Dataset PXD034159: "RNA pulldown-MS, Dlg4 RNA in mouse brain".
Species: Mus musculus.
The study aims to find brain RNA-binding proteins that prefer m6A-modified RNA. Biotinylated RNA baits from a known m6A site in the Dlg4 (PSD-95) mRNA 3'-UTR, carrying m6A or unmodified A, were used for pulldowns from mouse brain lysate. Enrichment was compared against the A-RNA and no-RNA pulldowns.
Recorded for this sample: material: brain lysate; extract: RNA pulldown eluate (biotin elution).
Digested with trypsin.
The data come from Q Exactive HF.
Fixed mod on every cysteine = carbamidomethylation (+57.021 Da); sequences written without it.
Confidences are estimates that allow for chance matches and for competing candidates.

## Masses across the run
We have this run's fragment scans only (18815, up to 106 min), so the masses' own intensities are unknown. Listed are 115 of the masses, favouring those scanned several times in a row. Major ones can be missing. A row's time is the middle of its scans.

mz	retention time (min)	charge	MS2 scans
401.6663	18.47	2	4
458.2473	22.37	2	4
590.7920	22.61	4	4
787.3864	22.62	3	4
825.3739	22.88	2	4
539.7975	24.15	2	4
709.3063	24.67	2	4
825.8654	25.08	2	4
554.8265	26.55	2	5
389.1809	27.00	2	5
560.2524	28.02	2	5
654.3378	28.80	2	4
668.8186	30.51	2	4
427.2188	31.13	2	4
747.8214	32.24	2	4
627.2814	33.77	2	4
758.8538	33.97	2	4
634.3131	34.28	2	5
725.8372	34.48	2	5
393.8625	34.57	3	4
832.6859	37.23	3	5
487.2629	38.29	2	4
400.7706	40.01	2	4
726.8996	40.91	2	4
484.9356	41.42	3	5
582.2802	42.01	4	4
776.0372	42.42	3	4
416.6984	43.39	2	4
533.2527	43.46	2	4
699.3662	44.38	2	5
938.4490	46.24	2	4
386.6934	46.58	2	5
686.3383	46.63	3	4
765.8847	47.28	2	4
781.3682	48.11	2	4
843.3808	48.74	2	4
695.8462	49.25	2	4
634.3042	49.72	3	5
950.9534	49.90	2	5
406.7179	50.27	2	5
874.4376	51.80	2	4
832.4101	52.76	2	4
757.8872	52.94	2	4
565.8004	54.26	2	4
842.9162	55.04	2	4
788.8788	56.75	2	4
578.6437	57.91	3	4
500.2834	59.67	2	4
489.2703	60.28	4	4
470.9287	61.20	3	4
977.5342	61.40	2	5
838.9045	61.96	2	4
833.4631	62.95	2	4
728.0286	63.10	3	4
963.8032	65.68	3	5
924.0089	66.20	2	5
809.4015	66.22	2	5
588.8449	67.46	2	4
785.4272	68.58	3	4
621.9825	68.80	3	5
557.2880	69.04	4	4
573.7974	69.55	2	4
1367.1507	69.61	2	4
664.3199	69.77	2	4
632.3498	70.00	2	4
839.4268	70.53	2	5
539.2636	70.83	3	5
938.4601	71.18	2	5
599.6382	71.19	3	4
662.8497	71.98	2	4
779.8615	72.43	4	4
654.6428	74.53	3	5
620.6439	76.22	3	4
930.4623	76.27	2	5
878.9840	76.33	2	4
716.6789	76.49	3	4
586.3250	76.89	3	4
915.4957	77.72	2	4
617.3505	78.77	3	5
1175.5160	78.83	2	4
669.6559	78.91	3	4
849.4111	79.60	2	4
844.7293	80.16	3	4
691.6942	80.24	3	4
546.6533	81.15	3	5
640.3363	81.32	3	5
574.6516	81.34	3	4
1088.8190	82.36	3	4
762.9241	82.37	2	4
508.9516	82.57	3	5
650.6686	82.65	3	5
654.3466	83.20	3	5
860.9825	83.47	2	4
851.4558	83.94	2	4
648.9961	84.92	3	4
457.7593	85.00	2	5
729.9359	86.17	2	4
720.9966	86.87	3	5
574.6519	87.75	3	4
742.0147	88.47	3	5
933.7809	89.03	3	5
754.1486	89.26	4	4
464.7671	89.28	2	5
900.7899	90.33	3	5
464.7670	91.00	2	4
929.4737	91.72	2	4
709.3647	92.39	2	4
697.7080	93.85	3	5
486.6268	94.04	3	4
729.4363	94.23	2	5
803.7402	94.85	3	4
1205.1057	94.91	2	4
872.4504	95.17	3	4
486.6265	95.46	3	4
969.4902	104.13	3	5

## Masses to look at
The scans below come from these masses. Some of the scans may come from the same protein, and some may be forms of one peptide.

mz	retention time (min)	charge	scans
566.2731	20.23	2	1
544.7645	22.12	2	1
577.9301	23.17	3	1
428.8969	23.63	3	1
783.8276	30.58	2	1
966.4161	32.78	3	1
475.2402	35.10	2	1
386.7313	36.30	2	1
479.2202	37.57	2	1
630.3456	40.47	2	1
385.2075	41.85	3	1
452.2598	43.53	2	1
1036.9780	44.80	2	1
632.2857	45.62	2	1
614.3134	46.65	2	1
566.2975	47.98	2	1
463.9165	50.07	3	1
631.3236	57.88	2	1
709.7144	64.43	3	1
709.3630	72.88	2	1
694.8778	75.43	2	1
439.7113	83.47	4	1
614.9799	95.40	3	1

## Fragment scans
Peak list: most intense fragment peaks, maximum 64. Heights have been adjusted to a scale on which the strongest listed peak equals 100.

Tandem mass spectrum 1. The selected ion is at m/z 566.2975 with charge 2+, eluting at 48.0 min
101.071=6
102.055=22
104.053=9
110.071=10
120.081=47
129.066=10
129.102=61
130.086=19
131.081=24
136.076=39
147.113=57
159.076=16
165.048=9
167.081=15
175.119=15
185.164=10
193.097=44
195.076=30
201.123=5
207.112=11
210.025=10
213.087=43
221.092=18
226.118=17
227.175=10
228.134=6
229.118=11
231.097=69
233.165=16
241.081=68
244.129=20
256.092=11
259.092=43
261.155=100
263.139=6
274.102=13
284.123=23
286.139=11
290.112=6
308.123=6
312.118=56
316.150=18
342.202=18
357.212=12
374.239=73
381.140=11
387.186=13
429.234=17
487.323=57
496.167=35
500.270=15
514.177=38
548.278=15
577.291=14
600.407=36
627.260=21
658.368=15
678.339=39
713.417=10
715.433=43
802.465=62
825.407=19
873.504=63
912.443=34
Annotation:
102.06,a1
129.10,y1-H2O
130.09,y1-NH3
131.08,internal-AS-CO
147.11,y1
159.08,internal-AS
201.12,internal-DL-CO
227.18,internal-LL
228.13,internal-LN
229.12,internal-DL
231.10,a2
241.08,b2-H2O
244.13,y2-NH3
256.09,internal-ASD-H2O
259.09,b2
261.16,y2
274.10,internal-ASD
312.12,b3-H2O
316.15,internal-SDL
342.20,internal-DLL
357.21,y3-NH3
374.24,y3
387.19,internal-ASDL
429.23,internal-SDLL
487.32,y4
514.18,b5-H2O
600.41,y5
627.26,b6-H2O
715.43,y6
802.47,y7
873.50,y8
Putative peptide: EEASDLLLNK
Match probability: 0.99
Further peaks fit a co-eluting peptide: GYSFTTTAER, charge 2, m/z 566.77; its peaks: y1 175.12, b2 221.09, b3 308.12, y5 577.29, y6 678.34, y7 825.41, y8 912.44

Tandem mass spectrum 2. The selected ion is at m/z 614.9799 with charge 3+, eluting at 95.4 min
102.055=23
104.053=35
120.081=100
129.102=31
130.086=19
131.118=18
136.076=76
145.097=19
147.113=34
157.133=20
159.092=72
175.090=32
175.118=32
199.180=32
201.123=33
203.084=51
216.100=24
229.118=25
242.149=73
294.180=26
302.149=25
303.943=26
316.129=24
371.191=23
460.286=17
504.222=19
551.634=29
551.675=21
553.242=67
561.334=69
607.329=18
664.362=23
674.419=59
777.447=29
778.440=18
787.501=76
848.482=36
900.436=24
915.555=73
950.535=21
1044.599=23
Annotation: none
Putative peptide: unassigned

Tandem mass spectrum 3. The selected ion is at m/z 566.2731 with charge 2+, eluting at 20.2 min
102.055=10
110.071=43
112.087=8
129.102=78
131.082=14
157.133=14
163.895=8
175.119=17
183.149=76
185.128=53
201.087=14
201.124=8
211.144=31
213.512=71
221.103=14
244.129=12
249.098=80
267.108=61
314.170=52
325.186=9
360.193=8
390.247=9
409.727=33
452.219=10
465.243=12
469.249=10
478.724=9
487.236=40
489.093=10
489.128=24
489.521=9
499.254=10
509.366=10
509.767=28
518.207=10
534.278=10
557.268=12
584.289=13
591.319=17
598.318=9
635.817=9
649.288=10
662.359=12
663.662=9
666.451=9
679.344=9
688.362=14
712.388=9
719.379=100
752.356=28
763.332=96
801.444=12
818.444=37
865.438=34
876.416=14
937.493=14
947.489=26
Annotation: none
Putative peptide: not identified

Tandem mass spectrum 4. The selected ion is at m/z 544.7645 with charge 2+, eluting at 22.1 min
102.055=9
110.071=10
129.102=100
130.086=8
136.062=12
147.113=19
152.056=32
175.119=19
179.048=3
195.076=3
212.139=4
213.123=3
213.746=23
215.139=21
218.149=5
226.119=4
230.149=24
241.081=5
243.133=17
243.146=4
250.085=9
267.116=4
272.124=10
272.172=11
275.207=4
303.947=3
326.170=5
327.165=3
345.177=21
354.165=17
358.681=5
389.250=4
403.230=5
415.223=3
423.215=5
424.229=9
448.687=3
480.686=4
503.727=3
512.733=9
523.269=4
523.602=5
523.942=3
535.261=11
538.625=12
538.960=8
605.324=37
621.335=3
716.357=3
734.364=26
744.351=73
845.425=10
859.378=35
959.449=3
Annotation:
102.06,E immonium
175.12,y1
212.14,b2-H2O
213.12,b2-NH3
230.15,b2
327.17,b3-H2O
345.18,b3
403.23,y3
744.35,y6
859.38,y7
Putative peptide: TKDPEDLDR
Match probability: 0.99

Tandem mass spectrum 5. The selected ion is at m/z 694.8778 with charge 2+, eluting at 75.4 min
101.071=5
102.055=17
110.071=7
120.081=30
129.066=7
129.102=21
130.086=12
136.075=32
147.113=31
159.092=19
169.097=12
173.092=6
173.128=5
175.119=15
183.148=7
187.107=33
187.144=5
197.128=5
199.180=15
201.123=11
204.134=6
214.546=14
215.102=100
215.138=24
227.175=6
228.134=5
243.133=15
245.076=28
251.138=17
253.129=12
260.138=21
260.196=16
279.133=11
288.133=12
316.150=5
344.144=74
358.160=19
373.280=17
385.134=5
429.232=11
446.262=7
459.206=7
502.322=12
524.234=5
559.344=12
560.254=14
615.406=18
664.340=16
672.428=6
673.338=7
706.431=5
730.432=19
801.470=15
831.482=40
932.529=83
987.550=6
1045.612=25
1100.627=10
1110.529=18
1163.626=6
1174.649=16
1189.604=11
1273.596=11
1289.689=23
Annotation:
102.06,E immonium
129.10,y1-H2O
130.09,y1-NH3
147.11,y1
187.11,a2
187.14,internal-LT-CO
197.13,internal-LT-H2O
199.18,internal-IL-CO
215.10,b2
215.14,internal-LT
227.18,internal-IL
243.13,internal-EL
245.08,internal-DE
260.20,y2
316.15,a3
344.14,b3
358.16,internal-DEL
373.28,y3
459.21,internal-DELT
502.32,y4
615.41,y5
730.43,y6
831.48,y7
932.53,y8
1045.61,y9
1174.65,y10
1289.69,y11
Putative peptide: VDELTTDLEILK
Match probability: 0.99

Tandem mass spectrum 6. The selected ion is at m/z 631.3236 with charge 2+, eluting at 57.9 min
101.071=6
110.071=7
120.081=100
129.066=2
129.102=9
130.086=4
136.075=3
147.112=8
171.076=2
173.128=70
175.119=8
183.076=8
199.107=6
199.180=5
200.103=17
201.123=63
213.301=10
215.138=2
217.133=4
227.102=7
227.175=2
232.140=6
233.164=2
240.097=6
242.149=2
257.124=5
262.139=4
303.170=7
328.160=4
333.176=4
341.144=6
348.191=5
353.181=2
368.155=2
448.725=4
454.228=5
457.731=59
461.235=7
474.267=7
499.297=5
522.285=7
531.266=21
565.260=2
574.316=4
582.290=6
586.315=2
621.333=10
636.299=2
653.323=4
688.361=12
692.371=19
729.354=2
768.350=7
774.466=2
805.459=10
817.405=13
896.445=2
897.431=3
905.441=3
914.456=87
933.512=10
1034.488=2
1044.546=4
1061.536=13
Annotation:
101.07,Q immonium
120.08,F immonium
129.10,y1-H2O
130.09,y1-NH3
147.11,y1
173.13,a2
199.11,internal-PE-CO
201.12,b2
227.10,internal-PE
242.15,internal-LQ
262.14,y2
333.18,y3
341.14,internal-PEN
348.19,b3
448.73,y8-H2O²⁺
454.23,internal-PENL
457.73,y8²⁺
461.24,y4
531.27,y9²⁺
574.32,y5
582.29,internal-PENLQ
653.32,internal-PENLQA
688.36,y6
817.41,y7
896.45,y8-H2O
897.43,y8-NH3
914.46,y8
Putative peptide: SLFPENLQADK
Match probability: 0.99
Further peaks fit a co-eluting peptide: AQQQLAFLEGR, charge 2, m/z 630.84; its peaks: y1 175.12, b2 200.10, y2 232.14, b3 328.16, y4 474.27, y5 621.33, y6 692.37, y7 805.46, y8 933.51

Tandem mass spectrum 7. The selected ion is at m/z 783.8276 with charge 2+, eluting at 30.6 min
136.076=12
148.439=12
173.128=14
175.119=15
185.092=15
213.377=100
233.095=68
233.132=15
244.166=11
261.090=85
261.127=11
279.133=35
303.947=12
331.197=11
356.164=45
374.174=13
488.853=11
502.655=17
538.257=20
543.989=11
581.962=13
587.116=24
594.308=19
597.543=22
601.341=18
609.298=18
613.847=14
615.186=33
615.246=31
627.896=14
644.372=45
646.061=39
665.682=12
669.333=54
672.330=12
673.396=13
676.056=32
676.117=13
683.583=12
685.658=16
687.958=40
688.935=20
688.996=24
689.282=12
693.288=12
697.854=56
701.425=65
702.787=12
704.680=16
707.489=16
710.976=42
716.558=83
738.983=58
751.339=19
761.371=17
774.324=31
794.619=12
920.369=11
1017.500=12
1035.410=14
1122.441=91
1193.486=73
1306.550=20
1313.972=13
Annotation:
233.10,a2
244.17,y2
261.09,b2
331.20,y3
356.16,b3-H2O
374.17,b3
1035.41,y9
1122.44,y10
1193.49,y11
Putative peptide: EMLASDDEEESSPK
Match probability: 0.99

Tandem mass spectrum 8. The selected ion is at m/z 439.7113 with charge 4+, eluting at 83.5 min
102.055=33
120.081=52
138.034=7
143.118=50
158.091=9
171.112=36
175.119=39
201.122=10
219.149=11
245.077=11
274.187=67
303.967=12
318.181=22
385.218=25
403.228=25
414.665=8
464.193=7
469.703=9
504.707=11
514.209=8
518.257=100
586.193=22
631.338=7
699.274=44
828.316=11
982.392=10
Annotation:
102.06,E immonium
120.08,F immonium
158.09,y1-NH3
175.12,y1
245.08,b2
274.19,y2
518.26,y4
631.34,y5
Putative peptide: DEARNVFYELEDVR with an M+1 precursor
Match probability: 0.40
Other contenders: DEARN(+0.98)VFYELEDVR, probability 0.40
A deamidated peptide is hard to tell from a heavier isotope of the unmodified one.

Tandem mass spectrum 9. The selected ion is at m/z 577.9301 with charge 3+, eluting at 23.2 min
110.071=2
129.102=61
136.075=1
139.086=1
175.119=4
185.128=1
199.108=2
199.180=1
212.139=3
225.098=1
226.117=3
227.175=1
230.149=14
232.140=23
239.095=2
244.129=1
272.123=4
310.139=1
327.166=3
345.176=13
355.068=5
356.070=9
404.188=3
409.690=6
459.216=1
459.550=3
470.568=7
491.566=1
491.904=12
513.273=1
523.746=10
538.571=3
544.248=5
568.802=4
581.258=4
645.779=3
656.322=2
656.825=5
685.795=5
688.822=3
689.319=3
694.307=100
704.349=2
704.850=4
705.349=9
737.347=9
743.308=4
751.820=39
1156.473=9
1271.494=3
Against scan 4, this peptide measures about 643.25 Da heavier. Shared peaks include scan 4's b2, b3 and y1.
Annotation:
175.12,y1
212.14,b2-H2O
230.15,b2
232.14,y2
244.13,internal-KD
327.17,b3-H2O
345.18,b3
404.19,y4
409.69,y7²⁺
523.75,y9²⁺
544.25,y14³⁺
581.26,y10²⁺
645.78,y11²⁺
685.80,y12-NH3²⁺
694.31,y12²⁺
743.31,y13-NH3²⁺
751.82,y13²⁺
Putative peptide: TKDPEDLDREEGN(+0.98)GR
Match probability: 0.98

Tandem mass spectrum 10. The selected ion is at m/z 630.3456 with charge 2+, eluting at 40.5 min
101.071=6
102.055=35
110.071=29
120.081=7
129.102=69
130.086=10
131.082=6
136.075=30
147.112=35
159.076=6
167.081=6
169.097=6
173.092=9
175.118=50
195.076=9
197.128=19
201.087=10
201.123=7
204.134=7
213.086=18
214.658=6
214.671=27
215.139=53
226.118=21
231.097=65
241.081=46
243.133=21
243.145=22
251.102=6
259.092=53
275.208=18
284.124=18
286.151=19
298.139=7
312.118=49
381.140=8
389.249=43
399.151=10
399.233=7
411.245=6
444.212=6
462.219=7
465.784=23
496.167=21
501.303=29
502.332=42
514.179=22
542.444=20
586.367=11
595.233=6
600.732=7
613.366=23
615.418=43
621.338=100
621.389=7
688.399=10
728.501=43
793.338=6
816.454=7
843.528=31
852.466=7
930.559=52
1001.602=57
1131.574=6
Compared with scan 1, this peptide measures about 128.10 Da heavier. Shared peaks include that scan's b2 and y1. Moved by the same mass: scan 1's y2 to 389.25 (y3 here), y3 to 502.33 (y4 here), y4 to 615.42 (y5 here), y5 to 728.50 (y6 here), y6 to 843.53 (y7 here).
Annotation:
102.06,a1
129.10,y1-H2O
130.09,y1-NH3
131.08,internal-AS-CO
147.11,y1
159.08,internal-AS
173.09,internal-EA-CO
201.09,internal-EA
231.10,a2
241.08,b2-H2O
243.15,internal-NK
259.09,b2
275.21,y2
312.12,b3-H2O
389.25,y3
399.15,b4-H2O
465.78,y8²⁺
501.30,y9²⁺
502.33,y4
514.18,b5-H2O
615.42,y5
621.34,parent-H2O²⁺
728.50,y6
843.53,y7
930.56,y8
1001.60,y9
Putative peptide: EEASDLLLNKK
Match probability: 0.99

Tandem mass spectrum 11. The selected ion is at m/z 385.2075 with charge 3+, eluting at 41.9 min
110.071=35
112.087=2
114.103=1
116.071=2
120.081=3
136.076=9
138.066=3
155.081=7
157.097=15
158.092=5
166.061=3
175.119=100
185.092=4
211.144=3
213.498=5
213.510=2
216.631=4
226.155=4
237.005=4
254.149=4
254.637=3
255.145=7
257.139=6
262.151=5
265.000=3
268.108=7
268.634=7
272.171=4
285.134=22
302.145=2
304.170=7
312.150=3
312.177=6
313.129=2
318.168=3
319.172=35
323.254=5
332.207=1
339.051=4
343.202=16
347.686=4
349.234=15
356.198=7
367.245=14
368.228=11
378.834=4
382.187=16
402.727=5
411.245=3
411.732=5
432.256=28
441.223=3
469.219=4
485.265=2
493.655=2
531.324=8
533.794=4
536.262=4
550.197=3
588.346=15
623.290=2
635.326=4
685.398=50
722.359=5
Annotation:
110.07,H immonium
112.09,R-NH3 immonium
120.08,F immonium
155.08,internal-PG
157.10,a2
158.09,y1-NH3
175.12,y1
185.09,b2
216.63,y4²⁺
254.15,internal-PGV
257.14,internal-FH-CO
262.15,y2
285.13,internal-FH
302.15,y3-NH3
312.15,b6²⁺
319.17,y3
343.20,y7²⁺
356.20,y10³⁺
382.19,internal-PFH
402.73,y8-H2O²⁺
411.73,y8²⁺
432.26,y4
441.22,a4
469.22,b4
485.27,y9²⁺
531.32,y5
533.79,y10²⁺
536.26,internal-PFHPG
588.35,y6
623.29,b6
635.33,internal-PFHPGV
685.40,y7
722.36,b7
Putative peptide: SPFHPGVLGSR
Match probability: 0.99

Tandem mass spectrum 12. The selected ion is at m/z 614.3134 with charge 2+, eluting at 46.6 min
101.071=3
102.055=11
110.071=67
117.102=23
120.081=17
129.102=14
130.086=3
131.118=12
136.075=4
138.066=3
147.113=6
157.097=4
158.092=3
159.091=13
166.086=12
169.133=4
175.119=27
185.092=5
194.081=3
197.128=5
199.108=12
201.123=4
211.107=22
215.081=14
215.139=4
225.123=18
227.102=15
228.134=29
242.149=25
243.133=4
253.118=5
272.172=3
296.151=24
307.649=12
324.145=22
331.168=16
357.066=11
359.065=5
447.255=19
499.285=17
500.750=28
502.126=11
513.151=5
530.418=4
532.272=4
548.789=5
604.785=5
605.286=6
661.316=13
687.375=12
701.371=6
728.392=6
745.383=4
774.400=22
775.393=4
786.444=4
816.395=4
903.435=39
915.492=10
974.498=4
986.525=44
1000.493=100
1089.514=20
Annotation:
101.07,Q immonium
102.06,E immonium
158.09,y1-NH3
175.12,y1
211.11,b2-NH3
228.13,b2
500.75,y8²⁺
532.27,y4
661.32,y5
774.40,y6
903.44,y7
1000.49,y8
Putative peptide: VQPEIEELDR
Match probability: 0.99

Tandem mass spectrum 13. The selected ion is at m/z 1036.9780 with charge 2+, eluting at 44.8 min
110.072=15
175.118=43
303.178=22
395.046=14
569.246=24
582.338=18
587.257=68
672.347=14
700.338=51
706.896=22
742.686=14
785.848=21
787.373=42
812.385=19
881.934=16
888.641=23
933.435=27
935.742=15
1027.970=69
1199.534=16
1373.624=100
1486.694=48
Annotation:
110.07,H immonium
175.12,y1
303.18,y2
569.25,b6-H2O
587.26,b6
672.35,a7
700.34,b7
787.37,b8
812.39,y14²⁺
1027.97,parent-H2O²⁺
1199.53,y10
1373.62,y12
1486.69,y13
Putative peptide: (-17.03)-QPPGSHLSSYTESTSVEQR
Match probability: 0.90

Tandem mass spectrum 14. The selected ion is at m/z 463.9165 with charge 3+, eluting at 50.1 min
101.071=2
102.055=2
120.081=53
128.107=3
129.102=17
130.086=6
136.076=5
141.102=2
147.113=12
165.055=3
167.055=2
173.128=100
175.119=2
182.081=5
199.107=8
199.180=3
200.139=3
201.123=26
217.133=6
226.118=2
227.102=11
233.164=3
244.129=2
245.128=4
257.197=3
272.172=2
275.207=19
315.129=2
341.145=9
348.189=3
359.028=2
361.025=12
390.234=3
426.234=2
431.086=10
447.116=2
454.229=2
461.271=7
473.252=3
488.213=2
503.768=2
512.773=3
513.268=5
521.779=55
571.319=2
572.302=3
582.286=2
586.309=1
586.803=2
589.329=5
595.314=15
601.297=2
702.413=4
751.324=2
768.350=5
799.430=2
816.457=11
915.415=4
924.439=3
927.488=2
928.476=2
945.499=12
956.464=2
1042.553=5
Relative to scan 6, this peptide measures about 128.10 Da heavier. The peaks in common include that scan's b2, b3 and y1. Moved by the same mass: that scan's y2 to 390.23 (y3 here), y3 to 461.27 (y4 here), y4 to 589.33 (y5 here), y5 to 702.41 (y6 here), y6 to 816.46 (y7 here).
Annotation:
101.07,Q immonium
102.06,E immonium
120.08,F immonium
129.10,y1-H2O
130.09,y1-NH3
147.11,y1
173.13,a2
199.11,internal-PE-CO
201.12,b2
217.13,internal-FP-CO
227.10,internal-PE
244.13,internal-DK
245.13,internal-FP
257.20,y2-H2O
275.21,y2
315.13,internal-QAD
341.15,internal-PEN
348.19,b3
390.23,y3
454.23,internal-PENL
461.27,y4
473.25,y8²⁺
488.21,internal-FPEN
512.77,y9-H2O²⁺
513.27,y9-NH3²⁺
521.78,y9²⁺
571.32,y5-H2O
572.30,y5-NH3
582.29,internal-PENLQ
586.31,y10-H2O²⁺
586.80,y10-NH3²⁺
589.33,y5
595.31,y10²⁺
702.41,y6
799.43,y7-NH3
816.46,y7
927.49,y8-H2O
928.48,y8-NH3
945.50,y8
1042.55,y9
Putative peptide: SLFPENLQADKK
Match probability: 0.99

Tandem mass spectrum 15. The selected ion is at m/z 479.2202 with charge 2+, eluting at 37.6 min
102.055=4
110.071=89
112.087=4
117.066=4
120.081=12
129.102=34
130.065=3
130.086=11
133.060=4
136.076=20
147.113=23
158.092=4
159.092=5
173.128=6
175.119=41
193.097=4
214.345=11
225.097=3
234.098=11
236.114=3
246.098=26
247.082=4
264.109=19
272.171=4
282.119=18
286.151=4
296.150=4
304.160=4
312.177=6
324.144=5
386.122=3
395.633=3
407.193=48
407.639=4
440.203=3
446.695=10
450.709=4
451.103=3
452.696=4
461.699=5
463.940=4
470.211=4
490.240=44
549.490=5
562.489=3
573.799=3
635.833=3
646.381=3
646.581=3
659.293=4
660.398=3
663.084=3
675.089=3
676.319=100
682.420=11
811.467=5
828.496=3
Annotation:
102.06,E immonium
110.07,H immonium
112.09,R-NH3 immonium
117.07,a2
158.09,y1-NH3
159.09,W immonium
175.12,y1
225.10,internal-SH
264.11,b3-H2O
282.12,b3
286.15,y2-H2O
296.15,internal-HW-CO
304.16,y2
324.14,internal-HW
407.19,y5²⁺
450.71,y6²⁺
470.21,parent-H2O²⁺
490.24,y3
659.29,y4-NH3
676.32,y4
Putative peptide: GSHWWER
Match probability: 0.99

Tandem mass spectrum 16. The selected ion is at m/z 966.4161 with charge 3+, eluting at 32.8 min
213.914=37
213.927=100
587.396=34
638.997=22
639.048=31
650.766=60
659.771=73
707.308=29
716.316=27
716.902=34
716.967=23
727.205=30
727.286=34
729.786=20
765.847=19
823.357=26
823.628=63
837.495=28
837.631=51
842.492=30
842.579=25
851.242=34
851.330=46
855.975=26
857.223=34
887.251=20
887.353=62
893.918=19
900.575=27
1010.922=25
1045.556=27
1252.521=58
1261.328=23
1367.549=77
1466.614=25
Annotation:
650.77,b11-H2O²⁺
659.77,b11²⁺
707.31,b12-H2O²⁺
716.32,b12²⁺
765.85,b13²⁺
823.36,b14²⁺
1252.52,y11
1367.55,y12
1466.61,y13
Putative peptide: KREDEEEEEGSIVN(+0.98)GSTTEDEEQTR
Match probability: 0.60

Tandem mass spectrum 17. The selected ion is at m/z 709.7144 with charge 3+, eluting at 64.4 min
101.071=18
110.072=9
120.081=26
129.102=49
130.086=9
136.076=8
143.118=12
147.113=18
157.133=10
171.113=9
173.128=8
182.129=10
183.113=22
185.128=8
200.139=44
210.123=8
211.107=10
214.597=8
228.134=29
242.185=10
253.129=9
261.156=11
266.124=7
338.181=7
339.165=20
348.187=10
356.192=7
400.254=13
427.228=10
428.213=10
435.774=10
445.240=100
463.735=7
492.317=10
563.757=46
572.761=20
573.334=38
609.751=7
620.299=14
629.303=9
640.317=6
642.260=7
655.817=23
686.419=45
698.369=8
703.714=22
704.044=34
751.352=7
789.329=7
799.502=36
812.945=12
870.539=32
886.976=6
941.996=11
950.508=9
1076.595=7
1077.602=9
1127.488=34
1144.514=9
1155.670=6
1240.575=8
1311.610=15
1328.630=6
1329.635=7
Annotation:
101.07,a1
110.07,H immonium
120.08,F immonium
129.10,y1-H2O
130.09,y1-NH3
147.11,y1
157.13,internal-LA-CO
185.13,internal-LA
200.14,a2
210.12,b2-H2O
211.11,b2-NH3
228.13,b2
242.19,internal-LK
261.16,y2
266.12,internal-HQ
338.18,b3-H2O
339.17,b3-NH3
348.19,y3
356.19,b3
400.25,y7²⁺
427.23,y4-H2O
428.21,y4-NH3
435.77,y8²⁺
445.24,y4
492.32,y9²⁺
563.76,b10-H2O²⁺
572.76,b10²⁺
573.33,y5
620.30,b11-H2O²⁺
629.30,b11²⁺
640.32,b5
655.82,b12-H2O²⁺
686.42,y6
703.71,parent-H2O³⁺
704.04,parent-NH3³⁺
751.35,b6-NH3
799.50,y7
812.95,y15²⁺
870.54,y8
942.00,y17-NH3²⁺
950.51,y17²⁺
1127.49,b10-NH3
1144.51,b10
1155.67,y11
1240.58,b11-NH3
1311.61,b12-NH3
1328.63,b12
1329.64,b12 iso1
Putative peptide: QVQFHQGFGDLAILKPSNK
Match probability: 0.99

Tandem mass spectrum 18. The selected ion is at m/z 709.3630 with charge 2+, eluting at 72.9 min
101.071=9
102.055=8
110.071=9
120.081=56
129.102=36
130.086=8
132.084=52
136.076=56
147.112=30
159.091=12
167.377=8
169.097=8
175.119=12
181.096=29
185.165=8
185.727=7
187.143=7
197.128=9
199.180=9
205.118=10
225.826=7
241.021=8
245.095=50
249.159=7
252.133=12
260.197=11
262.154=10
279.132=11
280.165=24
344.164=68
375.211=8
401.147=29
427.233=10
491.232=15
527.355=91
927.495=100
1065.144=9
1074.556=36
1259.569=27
Annotation:
120.08,F immonium
129.10,y1-H2O
130.09,y1-NH3
147.11,y1
169.10,internal-PA
181.10,b2-CH4SO
197.13,internal-PV
245.10,b2
260.20,y2
280.17,b3-CH4SO
344.16,b3
401.15,internal-PGMD
427.23,b4-CH4SO
491.23,b4
527.36,y5
927.50,y9
1074.56,y10
Putative peptide: M(+15.99)PVFPGMDPAVLK
Match probability: 0.99

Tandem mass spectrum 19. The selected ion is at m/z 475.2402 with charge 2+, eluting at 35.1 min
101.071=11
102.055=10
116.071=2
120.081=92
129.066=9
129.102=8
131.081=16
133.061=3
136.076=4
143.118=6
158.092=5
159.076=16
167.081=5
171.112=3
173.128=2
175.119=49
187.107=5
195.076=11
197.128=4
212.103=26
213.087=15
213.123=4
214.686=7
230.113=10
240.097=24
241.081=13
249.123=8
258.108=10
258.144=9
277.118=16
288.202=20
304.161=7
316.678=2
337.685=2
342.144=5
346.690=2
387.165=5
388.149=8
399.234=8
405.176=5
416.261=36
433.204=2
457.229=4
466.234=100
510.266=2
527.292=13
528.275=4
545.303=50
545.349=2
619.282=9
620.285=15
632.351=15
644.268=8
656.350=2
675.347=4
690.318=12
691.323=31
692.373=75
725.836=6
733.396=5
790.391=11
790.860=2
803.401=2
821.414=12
Annotation:
101.07,a1
102.06,E immonium
120.08,F immonium
158.09,y1-NH3
175.12,y1
230.11,a2
240.10,b2-H2O
241.08,b2-NH3
249.12,internal-EF-CO
258.11,b2
277.12,internal-EF
288.20,y2
337.69,y5-H2O²⁺
346.69,y5²⁺
387.17,b3-H2O
388.15,b3-NH3
399.23,y3-NH3
405.18,b3
416.26,y3
466.23,parent-H2O²⁺
527.29,y4-H2O
528.28,y4-NH3
545.30,y4
644.27,b5-H2O
675.35,y5-NH3
692.37,y5
803.40,y6-H2O
821.41,y6
Putative peptide: QEFEQLR
Match probability: 0.99
Further peaks fit a co-eluting peptide: SAVAWEER, charge 2, m/z 474.23; its peaks: b2 159.08, b3 258.14, y2 304.16, y3 433.20, y4 619.28, y5 690.32

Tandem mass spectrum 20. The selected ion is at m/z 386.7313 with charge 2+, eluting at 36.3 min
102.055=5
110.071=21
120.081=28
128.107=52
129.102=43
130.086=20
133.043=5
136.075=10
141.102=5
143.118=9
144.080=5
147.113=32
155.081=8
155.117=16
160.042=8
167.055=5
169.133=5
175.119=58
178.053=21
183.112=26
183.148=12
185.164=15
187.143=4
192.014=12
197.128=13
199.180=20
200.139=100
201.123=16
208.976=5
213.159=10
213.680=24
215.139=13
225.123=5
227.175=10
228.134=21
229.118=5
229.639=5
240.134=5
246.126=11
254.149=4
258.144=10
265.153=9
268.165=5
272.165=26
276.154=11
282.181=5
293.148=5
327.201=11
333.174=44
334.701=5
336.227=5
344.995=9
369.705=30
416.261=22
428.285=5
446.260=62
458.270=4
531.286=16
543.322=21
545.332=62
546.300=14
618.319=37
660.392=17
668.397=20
Annotation:
102.06,E immonium
129.10,y1-H2O
130.09,y1-NH3
147.11,y1
200.14,a2
228.13,b2
258.14,y2-H2O
276.15,y2
327.20,b3
333.17,y3
446.26,y4
545.33,y5
Putative peptide: NLVLGEK
Match probability: 0.99

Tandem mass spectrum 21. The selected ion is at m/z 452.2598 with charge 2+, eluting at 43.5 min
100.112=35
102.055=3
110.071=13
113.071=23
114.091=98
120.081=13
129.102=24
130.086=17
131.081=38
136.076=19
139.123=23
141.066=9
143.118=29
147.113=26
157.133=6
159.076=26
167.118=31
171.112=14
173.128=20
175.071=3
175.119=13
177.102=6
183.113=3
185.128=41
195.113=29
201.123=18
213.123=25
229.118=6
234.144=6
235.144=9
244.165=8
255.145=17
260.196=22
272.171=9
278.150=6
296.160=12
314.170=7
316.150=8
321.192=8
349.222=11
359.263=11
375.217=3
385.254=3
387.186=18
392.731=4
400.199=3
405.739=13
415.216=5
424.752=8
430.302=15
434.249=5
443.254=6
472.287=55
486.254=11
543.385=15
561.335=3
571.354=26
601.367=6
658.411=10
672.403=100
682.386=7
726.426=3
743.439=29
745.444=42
Annotation:
129.10,y1-H2O
130.09,y1-NH3
131.08,a2
141.07,b2-H2O
147.11,y1
159.08,b2
260.20,y2
316.15,internal-SDL
359.26,y3
387.19,internal-SDLA
430.30,y4
443.25,parent-H2O²⁺
543.39,y5
658.41,y6
745.44,y7
Putative peptide: GTSDLAVLK
Match probability: 0.99

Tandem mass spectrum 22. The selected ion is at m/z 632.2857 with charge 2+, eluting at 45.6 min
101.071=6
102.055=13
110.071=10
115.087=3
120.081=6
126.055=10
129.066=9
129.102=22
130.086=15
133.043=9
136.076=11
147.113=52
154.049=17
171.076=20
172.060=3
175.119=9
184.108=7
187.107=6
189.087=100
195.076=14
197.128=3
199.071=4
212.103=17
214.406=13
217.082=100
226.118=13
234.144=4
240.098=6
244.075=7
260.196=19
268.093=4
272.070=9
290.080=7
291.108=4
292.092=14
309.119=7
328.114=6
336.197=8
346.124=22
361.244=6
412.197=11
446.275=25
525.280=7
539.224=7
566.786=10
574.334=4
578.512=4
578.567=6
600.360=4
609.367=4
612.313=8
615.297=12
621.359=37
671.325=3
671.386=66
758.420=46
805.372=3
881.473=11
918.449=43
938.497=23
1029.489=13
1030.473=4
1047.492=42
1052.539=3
Annotation:
101.07,Q immonium
102.06,E immonium
129.10,y1-H2O
130.09,y1-NH3
133.04,C(cam) immonium
147.11,y1
189.09,a2
199.07,b2-H2O
217.08,b2
226.12,internal-PQ
260.20,y2
272.07,internal-EC-H2O
290.08,internal-EC
328.11,b3-H2O
336.20,y5²⁺
346.12,b3
412.20,internal-PQW
446.28,y3
525.28,internal-PQWL
574.33,y4
671.39,y5
758.42,y6
918.45,y7
1029.49,y8-H2O
1030.47,y8-NH3
1047.49,y8
Putative peptide: SEECSPQWLK
Match probability: 0.99
Further peaks fit a co-eluting peptide: NPNGPYPYTLK, charge 2, m/z 632.32; its peaks: b2 212.10, y3 361.24, y5 621.36, y7 881.47, y8 938.50, y9 1052.54

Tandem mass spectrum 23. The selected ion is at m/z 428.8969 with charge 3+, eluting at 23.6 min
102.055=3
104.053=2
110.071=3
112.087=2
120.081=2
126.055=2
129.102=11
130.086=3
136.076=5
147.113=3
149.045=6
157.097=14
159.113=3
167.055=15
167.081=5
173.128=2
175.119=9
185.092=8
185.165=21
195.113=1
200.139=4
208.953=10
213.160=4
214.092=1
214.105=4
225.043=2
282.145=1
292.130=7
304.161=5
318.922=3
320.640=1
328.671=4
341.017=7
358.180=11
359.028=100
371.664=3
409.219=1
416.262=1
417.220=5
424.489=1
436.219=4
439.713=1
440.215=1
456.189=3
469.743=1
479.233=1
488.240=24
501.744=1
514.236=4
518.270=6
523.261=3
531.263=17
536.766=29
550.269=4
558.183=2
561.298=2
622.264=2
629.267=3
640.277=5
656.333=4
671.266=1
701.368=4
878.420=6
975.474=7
Annotation:
102.06,E immonium
112.09,R-NH3 immonium
175.12,y1
185.17,a2
213.16,b2
304.16,y2
358.18,y9³⁺
439.71,y7²⁺
440.22,y7²⁺ iso1
479.23,y8-H2O²⁺
488.24,y8²⁺
536.77,y9²⁺
561.30,y4
878.42,y7
975.47,y8
Putative peptide: VLPPSTEKEER
Match probability: 0.99
Further peaks fit a co-eluting peptide: SPPPGM(+15.99)GLNQNR, charge 3, m/z 428.54; its peaks: b2 185.09, b3 282.15, y3 417.22, b5 436.22, y4 531.26, b7 640.28, y6 701.37

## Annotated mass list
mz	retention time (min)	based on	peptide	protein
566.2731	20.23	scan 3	unassigned	-
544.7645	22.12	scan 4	TKDPEDLDR	Nexn
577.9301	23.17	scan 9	TKDPEDLDREEGN(+0.98)GR	Nexn
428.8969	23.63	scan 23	VLPPSTEKEER	Kiaa1671
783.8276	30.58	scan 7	EMLASDDEEESSPK	Nexn
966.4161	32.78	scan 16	KREDEEEEEGSIVN(+0.98)GSTTEDEEQTR (uncertain)	Nexn, if the peptide is right
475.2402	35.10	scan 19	QEFEQLR	Nexn
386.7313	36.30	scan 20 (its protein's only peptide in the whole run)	NLVLGEK	Mettl17 (rests on one peptide)
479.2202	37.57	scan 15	GSHWWER	Hacd3
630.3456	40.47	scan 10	EEASDLLLNKK	Myo1e
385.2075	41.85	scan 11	SPFHPGVLGSR	Kiaa1671
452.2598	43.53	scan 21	GTSDLAVLK	Myo1f
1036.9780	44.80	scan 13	(-17.03)-QPPGSHLSSYTESTSVEQR	Kiaa1671
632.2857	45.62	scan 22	SEECSPQWLK	Kiaa1671
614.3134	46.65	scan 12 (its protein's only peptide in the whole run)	VQPEIEELDR	Syt5 (rests on one peptide)
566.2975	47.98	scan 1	EEASDLLLNK	Myo1e
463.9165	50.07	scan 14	SLFPENLQADKK	Myo1e
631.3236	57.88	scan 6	SLFPENLQADK	Myo1e
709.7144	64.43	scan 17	QVQFHQGFGDLAILKPSNK	Myo1e
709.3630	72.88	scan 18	M(+15.99)PVFPGMDPAVLK	Kiaa1671
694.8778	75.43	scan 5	VDELTTDLEILK	Dctn1
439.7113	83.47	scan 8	DEARNVFYELEDVR with an M+1 precursor (only a guess)	Srcin1, if the peptide is right
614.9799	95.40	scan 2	unassigned	-

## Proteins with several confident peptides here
- Scans 1, 6, 10, 14 and 17: 5 peptides of Unconventional myosin-Ie (Myo1e, E9Q634). These scans cover residues 544-555, 720-730 and 896-914 of its 1107 residues.
- Scans 4, 7, 9 and 19: 4 peptides of Nexilin (Nexn, Q7TPW1). These scans cover residues 12-25, 121-135 and 337-343 of its 607 residues. Scan 16 may belong here too.
- Scans 11, 13, 18, 22 and 23: 5 peptides of Uncharacterized protein KIAA1671 (Kiaa1671, Q8BRV5). These scans cover residues 75-93, 223-235 and 262-293 of its 308 residues.